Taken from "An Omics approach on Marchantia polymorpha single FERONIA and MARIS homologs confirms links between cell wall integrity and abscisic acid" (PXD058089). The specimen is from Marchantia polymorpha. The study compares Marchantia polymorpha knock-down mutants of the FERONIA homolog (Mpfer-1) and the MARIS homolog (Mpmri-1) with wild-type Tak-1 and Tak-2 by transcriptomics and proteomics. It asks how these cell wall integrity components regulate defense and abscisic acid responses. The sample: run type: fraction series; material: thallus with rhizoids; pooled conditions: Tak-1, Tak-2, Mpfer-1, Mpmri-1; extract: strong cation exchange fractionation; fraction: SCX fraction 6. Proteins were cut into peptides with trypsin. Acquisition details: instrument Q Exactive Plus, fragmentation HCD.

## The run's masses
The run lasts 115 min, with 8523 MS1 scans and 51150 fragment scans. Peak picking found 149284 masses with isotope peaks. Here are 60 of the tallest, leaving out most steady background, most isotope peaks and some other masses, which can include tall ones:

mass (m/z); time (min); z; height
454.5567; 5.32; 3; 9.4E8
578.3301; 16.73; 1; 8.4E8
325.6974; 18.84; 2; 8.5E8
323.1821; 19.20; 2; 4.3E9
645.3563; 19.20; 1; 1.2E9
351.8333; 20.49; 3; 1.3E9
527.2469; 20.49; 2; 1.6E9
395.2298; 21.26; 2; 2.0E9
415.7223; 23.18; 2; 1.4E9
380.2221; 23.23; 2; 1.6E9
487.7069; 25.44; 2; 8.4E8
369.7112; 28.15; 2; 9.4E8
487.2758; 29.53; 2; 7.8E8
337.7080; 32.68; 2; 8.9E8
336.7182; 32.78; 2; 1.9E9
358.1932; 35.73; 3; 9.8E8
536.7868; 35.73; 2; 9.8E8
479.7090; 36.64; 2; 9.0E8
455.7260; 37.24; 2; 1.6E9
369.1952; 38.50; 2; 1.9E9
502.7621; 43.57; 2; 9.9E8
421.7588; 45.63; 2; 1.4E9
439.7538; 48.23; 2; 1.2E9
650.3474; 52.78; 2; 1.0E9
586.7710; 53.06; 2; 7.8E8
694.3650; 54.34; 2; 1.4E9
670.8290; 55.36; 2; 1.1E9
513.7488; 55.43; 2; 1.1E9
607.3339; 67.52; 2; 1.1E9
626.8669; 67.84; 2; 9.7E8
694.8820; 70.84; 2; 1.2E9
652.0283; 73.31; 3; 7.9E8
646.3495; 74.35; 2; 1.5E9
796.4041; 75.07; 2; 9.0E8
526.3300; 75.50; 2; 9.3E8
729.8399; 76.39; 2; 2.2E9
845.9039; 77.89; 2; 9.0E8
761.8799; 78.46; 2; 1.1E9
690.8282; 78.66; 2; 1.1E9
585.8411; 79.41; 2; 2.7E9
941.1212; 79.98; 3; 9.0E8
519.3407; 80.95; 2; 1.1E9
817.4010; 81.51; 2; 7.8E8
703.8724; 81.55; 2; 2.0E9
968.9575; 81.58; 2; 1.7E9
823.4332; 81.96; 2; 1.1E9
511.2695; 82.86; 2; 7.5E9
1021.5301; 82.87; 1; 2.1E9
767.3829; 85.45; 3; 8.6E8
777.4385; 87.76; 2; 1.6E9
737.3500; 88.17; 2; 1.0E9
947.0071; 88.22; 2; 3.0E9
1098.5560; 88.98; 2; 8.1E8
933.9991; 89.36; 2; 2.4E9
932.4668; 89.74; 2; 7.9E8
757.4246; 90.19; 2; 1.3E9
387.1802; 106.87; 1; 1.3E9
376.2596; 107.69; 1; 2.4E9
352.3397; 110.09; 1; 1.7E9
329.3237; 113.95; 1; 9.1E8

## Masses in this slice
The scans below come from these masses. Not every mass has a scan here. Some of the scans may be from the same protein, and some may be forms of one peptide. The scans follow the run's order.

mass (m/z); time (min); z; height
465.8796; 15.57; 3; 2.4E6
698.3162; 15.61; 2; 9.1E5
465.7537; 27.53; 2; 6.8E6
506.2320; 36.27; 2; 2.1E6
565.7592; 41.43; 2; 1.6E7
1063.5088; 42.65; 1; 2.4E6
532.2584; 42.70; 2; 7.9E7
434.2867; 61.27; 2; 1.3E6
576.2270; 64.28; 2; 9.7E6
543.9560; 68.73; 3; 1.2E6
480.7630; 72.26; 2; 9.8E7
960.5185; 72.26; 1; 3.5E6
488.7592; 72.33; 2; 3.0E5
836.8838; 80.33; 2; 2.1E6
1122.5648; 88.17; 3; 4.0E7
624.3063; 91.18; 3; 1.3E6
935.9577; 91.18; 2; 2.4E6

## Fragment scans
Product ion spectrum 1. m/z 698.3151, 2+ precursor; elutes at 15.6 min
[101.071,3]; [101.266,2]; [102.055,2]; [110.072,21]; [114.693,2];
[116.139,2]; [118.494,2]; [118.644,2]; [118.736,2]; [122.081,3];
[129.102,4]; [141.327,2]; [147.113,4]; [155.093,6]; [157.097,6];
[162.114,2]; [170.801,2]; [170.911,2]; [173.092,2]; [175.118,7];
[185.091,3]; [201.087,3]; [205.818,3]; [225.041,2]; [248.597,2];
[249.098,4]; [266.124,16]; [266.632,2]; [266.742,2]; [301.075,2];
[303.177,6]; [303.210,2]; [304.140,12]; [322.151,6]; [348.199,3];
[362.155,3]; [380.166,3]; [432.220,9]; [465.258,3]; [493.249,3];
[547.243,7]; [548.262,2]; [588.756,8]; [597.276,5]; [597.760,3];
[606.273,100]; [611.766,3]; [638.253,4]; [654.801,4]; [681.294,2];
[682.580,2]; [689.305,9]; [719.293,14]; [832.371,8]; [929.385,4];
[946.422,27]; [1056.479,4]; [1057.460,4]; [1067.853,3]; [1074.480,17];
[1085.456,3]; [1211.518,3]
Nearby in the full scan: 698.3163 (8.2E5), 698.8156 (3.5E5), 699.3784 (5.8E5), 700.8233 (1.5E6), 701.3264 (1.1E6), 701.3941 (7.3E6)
Sequence: SPHQNLGDDEAGR [secure]
From: O-methyltransferase domain-containing protein (AXG93_1474s1040, A0A176WA84)
Annotated peaks: [(101.071, "Imm-Q"), (102.055, "Imm-E"), (110.072, "Imm-H"), (157.097, "a2"), (173.092, "internal-EA-CO"), (175.118, "y1"), (185.091, "b2"), (201.087, "internal-EA"), (266.124, "internal-HQ"), (303.177, "y3"), (304.140, "b3-H2O"), (322.151, "b3"), (380.166, "internal-HQN"), (432.220, "y4"), (493.249, "internal-HQNL"), (547.243, "y5"), (597.760, "y11-NH3++"), (606.273, "y11++"), (654.801, "y12++"), (689.305, "precursor-H2O++"), (719.293, "y7"), (832.371, "y8"), (946.422, "y9"), (1057.460, "y10-NH3"), (1074.480, "y10")]

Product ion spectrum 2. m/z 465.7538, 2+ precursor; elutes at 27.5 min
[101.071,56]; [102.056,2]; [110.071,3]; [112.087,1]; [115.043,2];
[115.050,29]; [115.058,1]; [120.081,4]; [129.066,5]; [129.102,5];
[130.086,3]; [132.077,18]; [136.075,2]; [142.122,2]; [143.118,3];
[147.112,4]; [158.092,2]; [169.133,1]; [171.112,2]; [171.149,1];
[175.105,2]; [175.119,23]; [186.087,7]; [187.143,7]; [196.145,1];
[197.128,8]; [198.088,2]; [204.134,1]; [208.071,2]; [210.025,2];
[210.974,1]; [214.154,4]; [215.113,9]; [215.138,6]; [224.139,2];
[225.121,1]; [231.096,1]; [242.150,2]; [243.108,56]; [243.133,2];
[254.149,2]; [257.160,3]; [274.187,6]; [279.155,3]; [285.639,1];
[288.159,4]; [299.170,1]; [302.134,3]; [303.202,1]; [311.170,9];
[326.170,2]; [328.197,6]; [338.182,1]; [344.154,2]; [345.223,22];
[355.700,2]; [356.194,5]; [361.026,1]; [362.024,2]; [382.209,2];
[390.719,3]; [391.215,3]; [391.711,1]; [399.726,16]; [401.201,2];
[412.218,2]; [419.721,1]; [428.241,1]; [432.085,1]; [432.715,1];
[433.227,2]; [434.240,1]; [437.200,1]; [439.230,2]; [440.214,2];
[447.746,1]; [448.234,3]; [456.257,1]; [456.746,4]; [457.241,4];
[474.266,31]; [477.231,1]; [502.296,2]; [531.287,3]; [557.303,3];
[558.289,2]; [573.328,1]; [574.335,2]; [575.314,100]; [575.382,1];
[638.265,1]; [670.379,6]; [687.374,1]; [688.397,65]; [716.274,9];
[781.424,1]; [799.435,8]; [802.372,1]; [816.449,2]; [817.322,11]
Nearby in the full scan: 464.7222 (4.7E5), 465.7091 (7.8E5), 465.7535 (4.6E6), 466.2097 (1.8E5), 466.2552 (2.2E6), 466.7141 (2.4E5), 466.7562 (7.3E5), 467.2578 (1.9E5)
Sequence: GGQLTEAVR [secure]
From: Clp R domain-containing protein (AXG93_2584s1030, A0A176VGI2)
Annotated peaks: [(101.071, "Imm-Q"), (102.056, "Imm-E"), (112.087, "Imm-R-NH3"), (115.050, "b2"), (143.118, "internal-AV-CO"), (158.092, "y1-NH3"), (171.112, "internal-AV"), (175.119, "y1"), (186.087, "internal-GQ"), (187.143, "internal-LT-CO"), (197.128, "internal-LT-H2O"), (214.154, "internal-QL-CO"), (215.113, "a3"), (215.138, "internal-LT"), (231.096, "internal-TE"), (242.150, "internal-QL"), (243.108, "b3"), (257.160, "y2-NH3"), (274.187, "y2"), (279.155, "y5-H2O++"), (288.159, "y5++"), (299.170, "internal-GQL"), (302.134, "internal-TEA"), (328.197, "y3-NH3"), (338.182, "b4-H2O"), (345.223, "y3"), (356.194, "b4"), (399.726, "y7-H2O++"), (401.201, "internal-TEAV"), (428.241, "y8-H2O++"), (439.230, "b5-H2O"), (440.214, "b5-NH3"), (456.257, "y4-H2O"), (456.746, "precursor-H2O++"), (457.241, "b5"), (474.266, "y4"), (557.303, "y5-H2O"), (558.289, "y5-NH3"), (575.314, "y5"), (688.397, "y6"), (799.435, "y7-NH3"), (816.449, "y7")]

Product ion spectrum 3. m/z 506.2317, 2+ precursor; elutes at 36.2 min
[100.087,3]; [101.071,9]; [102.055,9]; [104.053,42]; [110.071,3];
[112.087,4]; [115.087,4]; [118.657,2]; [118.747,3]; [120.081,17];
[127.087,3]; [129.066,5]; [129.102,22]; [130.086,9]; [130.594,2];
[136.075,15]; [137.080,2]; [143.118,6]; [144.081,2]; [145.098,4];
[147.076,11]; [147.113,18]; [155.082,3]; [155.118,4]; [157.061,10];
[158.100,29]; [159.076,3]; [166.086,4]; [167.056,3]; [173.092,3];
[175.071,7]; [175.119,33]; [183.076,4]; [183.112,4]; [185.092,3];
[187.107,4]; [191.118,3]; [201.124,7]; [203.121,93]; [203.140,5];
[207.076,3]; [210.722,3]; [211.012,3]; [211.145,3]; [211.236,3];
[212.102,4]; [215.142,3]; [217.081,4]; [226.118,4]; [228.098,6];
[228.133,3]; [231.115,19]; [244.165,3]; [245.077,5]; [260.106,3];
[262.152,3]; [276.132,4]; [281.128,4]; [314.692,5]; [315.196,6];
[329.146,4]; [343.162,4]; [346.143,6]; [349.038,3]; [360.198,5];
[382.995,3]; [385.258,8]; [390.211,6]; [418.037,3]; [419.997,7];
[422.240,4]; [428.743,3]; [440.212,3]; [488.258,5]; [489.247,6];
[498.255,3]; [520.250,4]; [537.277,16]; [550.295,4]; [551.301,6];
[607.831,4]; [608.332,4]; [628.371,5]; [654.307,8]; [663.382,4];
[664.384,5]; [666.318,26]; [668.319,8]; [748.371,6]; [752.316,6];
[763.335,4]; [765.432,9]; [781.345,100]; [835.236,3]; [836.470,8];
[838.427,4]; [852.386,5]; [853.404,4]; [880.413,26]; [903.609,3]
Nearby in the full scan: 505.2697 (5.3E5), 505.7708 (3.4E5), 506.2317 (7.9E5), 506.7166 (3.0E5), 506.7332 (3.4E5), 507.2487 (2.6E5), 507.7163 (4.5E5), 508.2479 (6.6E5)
Sequence: MVDEFQSR [secure]
From: Uncharacterized protein (Mp_5g03800, A0AAF6BEN3)
Annotated peaks: [(101.071, "Imm-Q"), (102.055, "Imm-E"), (104.053, "Imm-M"), (112.087, "Imm-R-NH3"), (120.081, "Imm-F"), (175.119, "y1"), (203.121, "a2"), (217.081, "internal-DE-CO"), (231.115, "b2"), (245.077, "internal-DE"), (262.152, "y2"), (276.132, "internal-FQ"), (346.143, "b3"), (390.211, "y3"), (520.250, "y4-NH3"), (537.277, "y4"), (666.318, "y5"), (763.335, "y6-H2O"), (781.345, "y6"), (880.413, "y7")]

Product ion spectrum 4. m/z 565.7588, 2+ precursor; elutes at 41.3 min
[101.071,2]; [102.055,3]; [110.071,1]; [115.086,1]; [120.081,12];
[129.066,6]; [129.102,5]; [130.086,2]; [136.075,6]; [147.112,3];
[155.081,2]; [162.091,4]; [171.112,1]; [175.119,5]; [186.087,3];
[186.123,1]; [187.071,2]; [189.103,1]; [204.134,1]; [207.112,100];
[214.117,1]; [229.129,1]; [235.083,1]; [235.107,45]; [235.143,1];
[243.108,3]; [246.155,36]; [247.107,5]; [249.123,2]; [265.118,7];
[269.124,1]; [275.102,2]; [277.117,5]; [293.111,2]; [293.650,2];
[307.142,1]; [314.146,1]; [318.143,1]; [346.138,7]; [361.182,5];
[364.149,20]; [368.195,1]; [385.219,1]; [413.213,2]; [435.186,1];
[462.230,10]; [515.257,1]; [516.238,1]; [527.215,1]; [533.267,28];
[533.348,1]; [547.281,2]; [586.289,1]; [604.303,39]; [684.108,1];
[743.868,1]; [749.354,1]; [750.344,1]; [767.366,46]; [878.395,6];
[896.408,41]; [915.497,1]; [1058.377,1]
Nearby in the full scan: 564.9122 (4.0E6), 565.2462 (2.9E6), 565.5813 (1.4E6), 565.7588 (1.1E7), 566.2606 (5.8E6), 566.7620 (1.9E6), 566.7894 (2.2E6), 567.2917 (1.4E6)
Sequence: SFEYAATDAR [secure]
From: O-methyltransferase domain-containing protein (AXG93_1474s1040, A0A176WA84)
Annotated peaks: [(102.055, "Imm-E"), (120.081, "Imm-F"), (136.075, "Imm-Y"), (175.119, "y1"), (187.071, "internal-DA"), (207.112, "a2"), (229.129, "y2-NH3"), (235.107, "b2"), (246.155, "y2"), (249.123, "internal-FE-CO"), (265.118, "internal-EY-CO"), (275.102, "internal-EY-H2O"), (277.117, "internal-FE"), (293.111, "internal-EY"), (293.650, "y6-H2O++"), (346.138, "b3-H2O"), (361.182, "y3"), (364.149, "b3"), (435.186, "internal-EYAA"), (462.230, "y4"), (515.257, "y5-H2O"), (516.238, "y5-NH3"), (527.215, "b4"), (533.267, "y5"), (586.289, "y6-H2O"), (604.303, "y6"), (749.354, "y7-H2O"), (750.344, "y7-NH3"), (767.366, "y7"), (878.395, "y8-H2O"), (896.408, "y8")]

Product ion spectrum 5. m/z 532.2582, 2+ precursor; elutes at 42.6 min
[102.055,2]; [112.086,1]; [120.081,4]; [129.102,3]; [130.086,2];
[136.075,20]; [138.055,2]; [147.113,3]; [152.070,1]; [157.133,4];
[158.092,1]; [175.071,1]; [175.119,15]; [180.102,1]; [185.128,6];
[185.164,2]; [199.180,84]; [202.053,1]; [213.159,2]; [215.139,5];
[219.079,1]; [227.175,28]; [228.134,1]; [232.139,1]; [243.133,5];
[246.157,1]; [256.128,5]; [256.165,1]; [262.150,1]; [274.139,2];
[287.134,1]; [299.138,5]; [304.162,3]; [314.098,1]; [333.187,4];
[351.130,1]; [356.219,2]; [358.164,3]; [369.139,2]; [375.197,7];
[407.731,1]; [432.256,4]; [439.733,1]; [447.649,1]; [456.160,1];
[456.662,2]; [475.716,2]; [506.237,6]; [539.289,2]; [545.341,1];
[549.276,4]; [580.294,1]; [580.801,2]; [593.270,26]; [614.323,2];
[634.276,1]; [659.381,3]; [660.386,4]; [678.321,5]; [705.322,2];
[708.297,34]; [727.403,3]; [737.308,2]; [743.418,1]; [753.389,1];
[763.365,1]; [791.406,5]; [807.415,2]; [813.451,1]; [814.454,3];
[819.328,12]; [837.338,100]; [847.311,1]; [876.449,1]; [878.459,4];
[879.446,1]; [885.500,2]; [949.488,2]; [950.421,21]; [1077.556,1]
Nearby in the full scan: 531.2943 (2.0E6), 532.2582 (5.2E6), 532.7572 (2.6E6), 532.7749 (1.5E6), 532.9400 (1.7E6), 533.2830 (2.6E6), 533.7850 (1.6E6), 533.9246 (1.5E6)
Sequence: LLEDSMAER [secure]
From: Clp R domain-containing protein (AXG93_2584s1030, A0A176VGI2)
Annotated peaks: [(102.055, "Imm-E"), (112.086, "Imm-R-NH3"), (158.092, "y1-NH3"), (175.119, "y1"), (199.180, "a2"), (215.139, "internal-LE-CO"), (219.079, "internal-SM"), (227.175, "b2"), (243.133, "internal-LE"), (287.134, "y2-NH3"), (304.162, "y2"), (356.219, "b3"), (375.197, "y3"), (475.716, "y8++"), (506.237, "y4"), (593.270, "y5"), (708.297, "y6"), (819.328, "y7-H2O"), (837.338, "y7"), (950.421, "y8")]

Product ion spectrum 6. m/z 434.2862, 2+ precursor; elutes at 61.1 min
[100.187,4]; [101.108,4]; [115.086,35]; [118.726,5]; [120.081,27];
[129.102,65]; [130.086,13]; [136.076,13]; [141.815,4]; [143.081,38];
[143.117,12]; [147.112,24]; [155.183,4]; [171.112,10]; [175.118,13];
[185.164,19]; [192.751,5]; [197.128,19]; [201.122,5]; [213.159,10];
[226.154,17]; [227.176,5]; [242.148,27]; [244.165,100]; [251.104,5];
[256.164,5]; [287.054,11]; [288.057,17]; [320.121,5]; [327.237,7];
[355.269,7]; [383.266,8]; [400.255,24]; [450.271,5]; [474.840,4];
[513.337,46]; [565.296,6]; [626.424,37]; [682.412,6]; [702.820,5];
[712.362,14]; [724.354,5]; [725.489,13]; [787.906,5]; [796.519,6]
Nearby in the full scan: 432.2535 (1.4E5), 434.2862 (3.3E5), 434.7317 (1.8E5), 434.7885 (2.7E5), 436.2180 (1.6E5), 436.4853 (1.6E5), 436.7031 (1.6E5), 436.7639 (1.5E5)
Sequence: AAVLLGVPK [secure]
From: a variant or close relative of O-methyltransferase domain-containing protein (AXG93_1474s1040, A0A176WA84)
Annotated peaks: [(101.108, "Imm-K"), (115.086, "a2"), (129.102, "y1-H2O"), (130.086, "y1-NH3"), (143.081, "b2"), (143.117, "internal-AV-CO"), (147.112, "y1"), (171.112, "internal-AV"), (185.164, "internal-VL-CO"), (197.128, "internal-VP"), (213.159, "internal-VL"), (226.154, "y2-H2O"), (227.176, "internal-LL"), (242.148, "b3"), (244.165, "y2"), (383.266, "internal-VLLG"), (400.255, "y4"), (513.337, "y5"), (626.424, "y6"), (725.489, "y7"), (796.519, "y8")]

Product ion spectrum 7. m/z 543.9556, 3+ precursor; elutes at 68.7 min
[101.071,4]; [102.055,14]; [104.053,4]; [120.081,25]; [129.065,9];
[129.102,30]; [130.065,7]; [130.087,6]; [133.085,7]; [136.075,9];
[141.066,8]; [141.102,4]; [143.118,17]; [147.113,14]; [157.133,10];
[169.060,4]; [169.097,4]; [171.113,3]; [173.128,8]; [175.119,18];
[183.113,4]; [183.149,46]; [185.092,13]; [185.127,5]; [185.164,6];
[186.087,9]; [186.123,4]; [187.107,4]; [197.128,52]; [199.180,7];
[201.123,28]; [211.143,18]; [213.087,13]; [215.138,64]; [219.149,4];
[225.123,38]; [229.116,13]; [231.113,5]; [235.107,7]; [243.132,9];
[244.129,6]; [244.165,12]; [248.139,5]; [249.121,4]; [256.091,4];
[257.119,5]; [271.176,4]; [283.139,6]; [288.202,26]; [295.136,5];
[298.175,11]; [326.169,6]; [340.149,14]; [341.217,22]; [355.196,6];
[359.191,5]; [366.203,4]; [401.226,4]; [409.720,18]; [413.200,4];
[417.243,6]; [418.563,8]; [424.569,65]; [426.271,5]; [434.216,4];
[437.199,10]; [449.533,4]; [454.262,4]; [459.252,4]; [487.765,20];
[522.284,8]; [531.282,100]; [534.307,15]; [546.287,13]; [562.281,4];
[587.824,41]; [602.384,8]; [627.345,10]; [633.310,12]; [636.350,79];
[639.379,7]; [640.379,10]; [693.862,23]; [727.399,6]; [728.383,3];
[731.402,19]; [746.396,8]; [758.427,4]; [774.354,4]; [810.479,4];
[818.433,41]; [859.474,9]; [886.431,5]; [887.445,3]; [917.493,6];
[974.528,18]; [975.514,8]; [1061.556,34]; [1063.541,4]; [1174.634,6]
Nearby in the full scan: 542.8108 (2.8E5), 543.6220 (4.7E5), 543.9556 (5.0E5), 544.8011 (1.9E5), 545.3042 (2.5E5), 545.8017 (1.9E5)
Sequence: ELDPLSGVSGKEELR isolated at M+1 [secure]
From: PGG domain-containing protein (MARPO_0035s0001, A0A2R6X543)
Annotated peaks: [(102.055, "a1"), (169.097, "internal-VS-H2O"), (173.128, "internal-LS-CO"), (175.119, "y1"), (183.113, "internal-LS-H2O"), (183.149, "internal-PL-CO"), (185.092, "internal-DP-CO"), (186.123, "internal-GK"), (187.107, "internal-VS"), (201.123, "internal-LS"), (211.143, "internal-PL"), (213.087, "internal-DP"), (215.138, "a2"), (225.123, "b2-H2O"), (229.116, "internal-LD"), (243.132, "b2"), (244.129, "internal-SGV"), (271.176, "y2-NH3"), (288.202, "y2"), (298.175, "internal-PLS"), (326.169, "internal-LDP"), (340.149, "b3-H2O"), (355.196, "internal-PLSG"), (366.203, "y6++"), (409.720, "y7++"), (413.200, "internal-DPLS"), (417.243, "y3"), (424.569, "y12+++"), (437.199, "b4-H2O"), (454.262, "internal-PLSGV"), (459.252, "y8++"), (487.765, "y9++"), (531.282, "y10++"), (546.287, "y4"), (587.824, "y11++"), (627.345, "y12-H2O++"), (636.350, "y12++"), (693.862, "y13++"), (731.402, "y6"), (818.433, "y7"), (917.493, "y8"), (974.528, "y9"), (1061.556, "y10"), (1174.634, "y11")]

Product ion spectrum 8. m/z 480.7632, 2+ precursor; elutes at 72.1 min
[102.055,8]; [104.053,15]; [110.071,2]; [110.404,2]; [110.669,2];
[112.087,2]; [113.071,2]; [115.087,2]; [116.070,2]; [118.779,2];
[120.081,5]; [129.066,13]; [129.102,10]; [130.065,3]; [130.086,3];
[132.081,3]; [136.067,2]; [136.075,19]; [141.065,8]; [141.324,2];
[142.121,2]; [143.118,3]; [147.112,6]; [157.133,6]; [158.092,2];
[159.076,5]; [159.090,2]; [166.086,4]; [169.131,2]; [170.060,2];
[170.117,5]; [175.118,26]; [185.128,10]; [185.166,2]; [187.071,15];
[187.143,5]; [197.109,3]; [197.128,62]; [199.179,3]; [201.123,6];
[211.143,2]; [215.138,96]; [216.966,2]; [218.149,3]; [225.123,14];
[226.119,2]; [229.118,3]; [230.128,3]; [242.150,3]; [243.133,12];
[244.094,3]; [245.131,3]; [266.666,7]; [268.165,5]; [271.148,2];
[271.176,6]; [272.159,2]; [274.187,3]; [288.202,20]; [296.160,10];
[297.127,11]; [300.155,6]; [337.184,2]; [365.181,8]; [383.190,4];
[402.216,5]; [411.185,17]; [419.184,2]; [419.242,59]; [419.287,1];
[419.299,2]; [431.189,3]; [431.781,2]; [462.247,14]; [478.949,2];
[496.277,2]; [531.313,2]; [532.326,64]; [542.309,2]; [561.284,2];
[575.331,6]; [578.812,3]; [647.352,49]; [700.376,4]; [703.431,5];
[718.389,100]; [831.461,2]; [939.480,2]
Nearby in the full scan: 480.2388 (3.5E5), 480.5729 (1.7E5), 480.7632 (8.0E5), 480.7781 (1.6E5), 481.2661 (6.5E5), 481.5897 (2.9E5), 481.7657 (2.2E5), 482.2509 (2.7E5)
Sequence: EIADIMLR [secure]
From: Clp R domain-containing protein (AXG93_2584s1030, A0A176VGI2)
Annotated peaks: [(102.055, "a1"), (104.053, "Imm-M"), (112.087, "Imm-R-NH3"), (157.133, "internal-IA-CO"), (158.092, "y1-NH3"), (159.076, "internal-AD-CO"), (175.118, "y1"), (185.128, "internal-IA"), (187.071, "internal-AD"), (201.123, "internal-DI-CO"), (215.138, "a2"), (225.123, "b2-H2O"), (229.118, "internal-DI"), (243.133, "b2"), (245.131, "internal-IM"), (266.666, "y4++"), (271.176, "y2-NH3"), (288.202, "y2"), (296.160, "b3-H2O"), (300.155, "internal-IAD"), (402.216, "y3-NH3"), (411.185, "b4-H2O"), (419.242, "y3"), (532.326, "y4"), (647.352, "y5"), (700.376, "y6-H2O"), (718.389, "y6")]

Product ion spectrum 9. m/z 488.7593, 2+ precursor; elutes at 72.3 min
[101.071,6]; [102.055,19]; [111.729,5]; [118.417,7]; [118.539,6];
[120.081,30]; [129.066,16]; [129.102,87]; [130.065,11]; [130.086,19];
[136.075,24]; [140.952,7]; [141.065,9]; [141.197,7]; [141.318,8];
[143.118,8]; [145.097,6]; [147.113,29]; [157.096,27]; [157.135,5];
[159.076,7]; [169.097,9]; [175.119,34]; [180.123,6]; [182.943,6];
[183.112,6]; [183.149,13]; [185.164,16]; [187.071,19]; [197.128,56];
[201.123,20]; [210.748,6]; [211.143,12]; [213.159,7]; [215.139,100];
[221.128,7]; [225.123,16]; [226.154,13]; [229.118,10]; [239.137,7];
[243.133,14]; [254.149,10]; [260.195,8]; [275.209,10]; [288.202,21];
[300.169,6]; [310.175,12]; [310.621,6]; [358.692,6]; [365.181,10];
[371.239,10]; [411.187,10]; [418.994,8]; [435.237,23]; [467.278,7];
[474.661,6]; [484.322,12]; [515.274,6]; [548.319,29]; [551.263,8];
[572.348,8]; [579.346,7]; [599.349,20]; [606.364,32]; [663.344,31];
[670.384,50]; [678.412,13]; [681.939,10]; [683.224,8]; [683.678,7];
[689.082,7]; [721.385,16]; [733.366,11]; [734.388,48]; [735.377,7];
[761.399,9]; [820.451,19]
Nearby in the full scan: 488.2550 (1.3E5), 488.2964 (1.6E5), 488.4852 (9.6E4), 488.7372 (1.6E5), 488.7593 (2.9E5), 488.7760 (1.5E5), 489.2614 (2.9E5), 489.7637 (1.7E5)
Relative to scan 8, this peptide measures about 15.99 Da heavier. Shared peaks include that scan's b2, y1 and y2. Shifted by that mass: that scan's y3 to 435.237, y4 to 548.319, y5 to 663.344, y6 to 734.388.
Sequence: EIADIM(ox)LR [secure]
From: Clp R domain-containing protein (AXG93_2584s1030, A0A176VGI2)
Annotated peaks: [(102.055, "a1"), (175.119, "y1"), (215.139, "a2"), (225.123, "b2-H2O"), (243.133, "b2"), (288.202, "y2"), (358.692, "y6-H2O++"), (371.239, "y3-CH4SO"), (411.187, "b4-H2O"), (435.237, "y3"), (484.322, "y4-CH4SO"), (548.319, "y4"), (599.349, "y5-CH4SO"), (663.344, "y5"), (670.384, "y6-CH4SO"), (734.388, "y6")]

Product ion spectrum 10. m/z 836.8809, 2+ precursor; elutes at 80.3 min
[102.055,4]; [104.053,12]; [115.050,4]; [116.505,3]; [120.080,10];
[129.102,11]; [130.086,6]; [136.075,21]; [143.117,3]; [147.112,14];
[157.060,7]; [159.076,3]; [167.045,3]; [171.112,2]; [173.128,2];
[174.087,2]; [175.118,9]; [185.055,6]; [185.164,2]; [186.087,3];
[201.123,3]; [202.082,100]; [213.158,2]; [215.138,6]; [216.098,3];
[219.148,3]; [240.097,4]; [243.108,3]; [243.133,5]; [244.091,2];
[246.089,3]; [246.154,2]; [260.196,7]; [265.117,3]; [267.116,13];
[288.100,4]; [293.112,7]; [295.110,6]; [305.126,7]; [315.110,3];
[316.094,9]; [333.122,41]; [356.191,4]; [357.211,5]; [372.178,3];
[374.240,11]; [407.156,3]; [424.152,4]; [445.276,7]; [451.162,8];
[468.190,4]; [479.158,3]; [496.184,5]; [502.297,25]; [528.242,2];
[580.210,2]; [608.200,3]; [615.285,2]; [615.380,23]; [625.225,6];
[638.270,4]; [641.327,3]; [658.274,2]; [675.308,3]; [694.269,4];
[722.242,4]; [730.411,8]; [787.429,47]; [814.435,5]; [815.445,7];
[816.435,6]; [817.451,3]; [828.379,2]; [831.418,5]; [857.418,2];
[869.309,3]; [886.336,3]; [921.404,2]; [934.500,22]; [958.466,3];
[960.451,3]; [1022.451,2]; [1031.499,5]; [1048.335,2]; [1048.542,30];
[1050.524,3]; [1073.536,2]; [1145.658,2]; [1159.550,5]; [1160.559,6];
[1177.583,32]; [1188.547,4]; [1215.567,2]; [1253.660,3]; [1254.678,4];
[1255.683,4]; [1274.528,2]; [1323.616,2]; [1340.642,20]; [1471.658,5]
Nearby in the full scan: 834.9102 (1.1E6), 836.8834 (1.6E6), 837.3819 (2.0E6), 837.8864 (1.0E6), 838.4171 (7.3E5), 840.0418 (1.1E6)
Sequence: SNMYENFGDLGANIK [probable]
From: Uncharacterized protein (Mp_5g03800, A0AAF6BEN3)
Annotated peaks: [(102.055, "Imm-E"), (104.053, "Imm-M"), (120.080, "Imm-F"), (129.102, "y1-H2O"), (130.086, "y1-NH3"), (136.075, "Imm-Y"), (143.117, "internal-LG-CO"), (147.112, "y1"), (171.112, "internal-LG"), (174.087, "a2"), (185.055, "b2-NH3"), (186.087, "internal-AN"), (202.082, "b2"), (216.098, "internal-EN-CO"), (243.108, "internal-GAN"), (244.091, "internal-EN"), (246.089, "internal-NM"), (260.196, "y2"), (265.117, "internal-YE-CO"), (267.116, "internal-MY-CO"), (293.112, "internal-YE"), (295.110, "internal-MY"), (305.126, "a3"), (315.110, "b3-H2O"), (316.094, "b3-NH3"), (333.122, "b3"), (356.191, "internal-LGAN"), (357.211, "y3-NH3"), (374.240, "y3"), (407.156, "internal-YEN"), (424.152, "internal-MYE"), (445.276, "y4"), (468.190, "a4"), (479.158, "b4-NH3"), (496.184, "b4"), (502.297, "y5"), (608.200, "b5-NH3"), (615.380, "y6"), (625.225, "b5"), (722.242, "b6-NH3"), (730.411, "y7"), (787.429, "y8"), (869.309, "b7-NH3"), (886.336, "b7"), (934.500, "y9"), (1048.542, "y10"), (1160.559, "y11-NH3"), (1177.583, "y11"), (1323.616, "y12-NH3"), (1340.642, "y12")]

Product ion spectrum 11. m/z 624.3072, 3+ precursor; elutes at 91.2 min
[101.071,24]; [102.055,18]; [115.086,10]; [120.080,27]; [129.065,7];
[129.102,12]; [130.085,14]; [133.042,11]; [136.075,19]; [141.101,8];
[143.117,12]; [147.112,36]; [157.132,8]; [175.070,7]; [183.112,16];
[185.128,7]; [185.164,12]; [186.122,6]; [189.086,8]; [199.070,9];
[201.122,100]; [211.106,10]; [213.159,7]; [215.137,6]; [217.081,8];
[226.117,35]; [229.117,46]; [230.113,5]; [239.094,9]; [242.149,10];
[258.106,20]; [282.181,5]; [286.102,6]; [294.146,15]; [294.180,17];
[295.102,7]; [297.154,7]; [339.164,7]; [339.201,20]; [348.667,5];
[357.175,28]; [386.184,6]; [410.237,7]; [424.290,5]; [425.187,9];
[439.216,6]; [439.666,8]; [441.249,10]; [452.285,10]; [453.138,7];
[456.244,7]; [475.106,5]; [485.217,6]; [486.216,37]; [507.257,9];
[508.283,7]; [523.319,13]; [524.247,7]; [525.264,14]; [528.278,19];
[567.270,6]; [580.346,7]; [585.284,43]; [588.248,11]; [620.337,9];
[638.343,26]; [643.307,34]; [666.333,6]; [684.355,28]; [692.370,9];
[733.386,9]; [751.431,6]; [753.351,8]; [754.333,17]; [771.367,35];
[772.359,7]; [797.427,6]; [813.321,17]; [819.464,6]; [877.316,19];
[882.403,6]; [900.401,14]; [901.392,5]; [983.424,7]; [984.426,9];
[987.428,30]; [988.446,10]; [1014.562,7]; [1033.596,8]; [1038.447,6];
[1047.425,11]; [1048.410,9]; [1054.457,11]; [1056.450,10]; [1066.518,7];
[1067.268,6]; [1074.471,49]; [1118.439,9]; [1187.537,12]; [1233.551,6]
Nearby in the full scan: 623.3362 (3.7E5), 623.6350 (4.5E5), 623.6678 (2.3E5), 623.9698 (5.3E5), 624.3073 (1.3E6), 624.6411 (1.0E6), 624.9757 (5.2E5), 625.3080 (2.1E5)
Sequence: DLQEVVLSSEQDSFFK [secure]
From: Uncharacterized protein (Mp_5g03800, A0AAF6BEN3)
Annotated peaks: [(101.071, "Imm-Q"), (102.055, "Imm-E"), (120.080, "Imm-F"), (129.102, "y1-H2O"), (130.085, "y1-NH3"), (147.112, "y1"), (175.070, "internal-SS"), (185.164, "internal-VL-CO"), (189.086, "internal-SE-CO"), (199.070, "internal-SE-H2O"), (201.122, "a2"), (211.106, "b2-H2O"), (213.159, "internal-VL"), (217.081, "internal-SE"), (229.117, "b2"), (230.113, "internal-QE-CO"), (242.149, "internal-LQ"), (258.106, "internal-QE"), (294.180, "y2"), (339.164, "b3-H2O"), (357.175, "b3"), (386.184, "y6++"), (441.249, "y3"), (456.244, "internal-QEVV"), (485.217, "y8-H2O++"), (486.216, "b4"), (528.278, "y4"), (567.270, "b5-H2O"), (585.284, "b5"), (643.307, "y5"), (666.333, "b6-H2O"), (684.355, "b6"), (753.351, "y6-H2O"), (754.333, "y6-NH3"), (771.367, "y6"), (797.427, "b7"), (882.403, "y7-H2O"), (900.401, "y7"), (987.428, "y8"), (1056.450, "y9-H2O"), (1074.471, "y9"), (1187.537, "y10")]

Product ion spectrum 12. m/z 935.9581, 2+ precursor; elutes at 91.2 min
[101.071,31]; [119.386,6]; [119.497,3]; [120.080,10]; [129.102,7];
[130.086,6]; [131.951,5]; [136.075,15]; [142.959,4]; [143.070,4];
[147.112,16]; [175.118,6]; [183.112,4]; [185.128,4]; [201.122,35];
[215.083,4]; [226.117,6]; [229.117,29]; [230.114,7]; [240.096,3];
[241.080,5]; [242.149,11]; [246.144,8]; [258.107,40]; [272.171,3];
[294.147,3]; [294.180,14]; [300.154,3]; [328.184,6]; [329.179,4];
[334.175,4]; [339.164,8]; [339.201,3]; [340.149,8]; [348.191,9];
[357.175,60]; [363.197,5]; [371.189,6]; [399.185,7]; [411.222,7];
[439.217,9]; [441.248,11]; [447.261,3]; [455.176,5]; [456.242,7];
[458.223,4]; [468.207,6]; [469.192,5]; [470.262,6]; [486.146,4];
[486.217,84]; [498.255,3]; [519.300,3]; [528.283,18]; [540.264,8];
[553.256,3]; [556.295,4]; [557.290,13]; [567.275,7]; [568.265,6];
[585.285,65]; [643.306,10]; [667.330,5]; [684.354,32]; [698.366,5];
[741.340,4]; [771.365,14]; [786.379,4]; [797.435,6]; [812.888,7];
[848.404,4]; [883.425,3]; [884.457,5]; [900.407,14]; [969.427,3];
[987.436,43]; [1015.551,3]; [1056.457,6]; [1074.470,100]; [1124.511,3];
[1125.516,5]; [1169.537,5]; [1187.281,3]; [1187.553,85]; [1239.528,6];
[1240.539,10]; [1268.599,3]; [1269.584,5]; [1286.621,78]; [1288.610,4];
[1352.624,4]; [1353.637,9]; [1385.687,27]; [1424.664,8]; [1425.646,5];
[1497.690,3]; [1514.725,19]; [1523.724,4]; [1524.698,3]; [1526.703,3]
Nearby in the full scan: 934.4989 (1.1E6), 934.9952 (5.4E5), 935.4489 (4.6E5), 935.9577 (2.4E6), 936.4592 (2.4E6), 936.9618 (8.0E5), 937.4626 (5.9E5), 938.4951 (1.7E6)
Same neutral mass as scan 11, at another charge and at about the same time. Recurring here: scan 11's y3, y4, y5, y6, y7, y8, y9 and y10.
Sequence: DLQEVVLSSEQDSFFK [secure]
From: Uncharacterized protein (Mp_5g03800, A0AAF6BEN3)
Annotated peaks: [(101.071, "Imm-Q"), (120.080, "Imm-F"), (129.102, "y1-H2O"), (130.086, "y1-NH3"), (147.112, "y1"), (201.122, "a2"), (229.117, "b2"), (230.114, "internal-QE-CO"), (240.096, "internal-QE-H2O"), (242.149, "internal-LQ"), (258.107, "internal-QE"), (294.180, "y2"), (328.184, "internal-EVV"), (329.179, "a3"), (339.164, "b3-H2O"), (340.149, "b3-NH3"), (357.175, "b3"), (371.189, "internal-LQE"), (441.248, "y3"), (456.242, "internal-QEVV"), (458.223, "a4"), (468.207, "b4-H2O"), (469.192, "b4-NH3"), (470.262, "internal-LQEV"), (486.217, "b4"), (528.283, "y4"), (557.290, "a5"), (567.275, "b5-H2O"), (585.285, "b5"), (643.306, "y5"), (667.330, "b6-NH3"), (684.354, "b6"), (771.365, "y6"), (797.435, "b7"), (812.888, "y14-H2O++"), (900.407, "y7"), (969.427, "y8-H2O"), (987.436, "y8"), (1056.457, "y9-H2O"), (1074.470, "y9"), (1169.537, "y10-H2O"), (1187.553, "y10"), (1268.599, "y11-H2O"), (1269.584, "y11-NH3"), (1286.621, "y11"), (1385.687, "y12"), (1514.725, "y13")]

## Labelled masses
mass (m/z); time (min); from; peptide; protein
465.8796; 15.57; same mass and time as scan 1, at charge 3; SPHQNLGDDEAGR; O-methyltransferase domain-containing protein (A0A176WA84)
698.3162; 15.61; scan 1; SPHQNLGDDEAGR; O-methyltransferase domain-containing protein (A0A176WA84)
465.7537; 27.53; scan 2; GGQLTEAVR; Clp R domain-containing protein (A0A176VGI2)
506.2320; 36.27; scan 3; MVDEFQSR; Uncharacterized protein (A0AAF6BEN3)
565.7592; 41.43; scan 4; SFEYAATDAR; O-methyltransferase domain-containing protein (A0A176WA84)
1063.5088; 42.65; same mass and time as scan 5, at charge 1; LLEDSMAER; Clp R domain-containing protein (A0A176VGI2)
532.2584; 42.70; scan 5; LLEDSMAER; Clp R domain-containing protein (A0A176VGI2)
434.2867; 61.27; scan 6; AAVLLGVPK; a variant or close relative of O-methyltransferase domain-containing protein (A0A176WA84)
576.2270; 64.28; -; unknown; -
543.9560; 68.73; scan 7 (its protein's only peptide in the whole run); ELDPLSGVSGKEELR isolated at M+1; PGG domain-containing protein (A0A2R6X543) (rests on one peptide)
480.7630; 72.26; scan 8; EIADIMLR; Clp R domain-containing protein (A0A176VGI2)
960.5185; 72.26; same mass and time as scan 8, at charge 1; EIADIMLR; Clp R domain-containing protein (A0A176VGI2)
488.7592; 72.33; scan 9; EIADIM(ox)LR; Clp R domain-containing protein (A0A176VGI2)
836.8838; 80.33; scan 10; SNMYENFGDLGANIK; Uncharacterized protein (A0AAF6BEN3)
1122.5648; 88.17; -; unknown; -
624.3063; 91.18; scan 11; DLQEVVLSSEQDSFFK; Uncharacterized protein (A0AAF6BEN3)
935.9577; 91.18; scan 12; DLQEVVLSSEQDSFFK; Uncharacterized protein (A0AAF6BEN3)

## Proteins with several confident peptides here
- Scans 1, 4 and 6: 3 peptides of O-methyltransferase domain-containing protein (AXG93_1474s1040, A0A176WA84) or of its close relatives.
- Scans 2, 5, 8 and 9: 3 peptides of Clp R domain-containing protein (AXG93_2584s1030, A0A176VGI2). These scans cover residues 906-914, 1031-1038 and 1082-1090 of its 1135 residues.
- Scans 3, 10, 11 and 12: 3 peptides of Uncharacterized protein (Mp_5g03800, A0AAF6BEN3). These scans cover residues 265-295 and 297-304 of its 568 residues.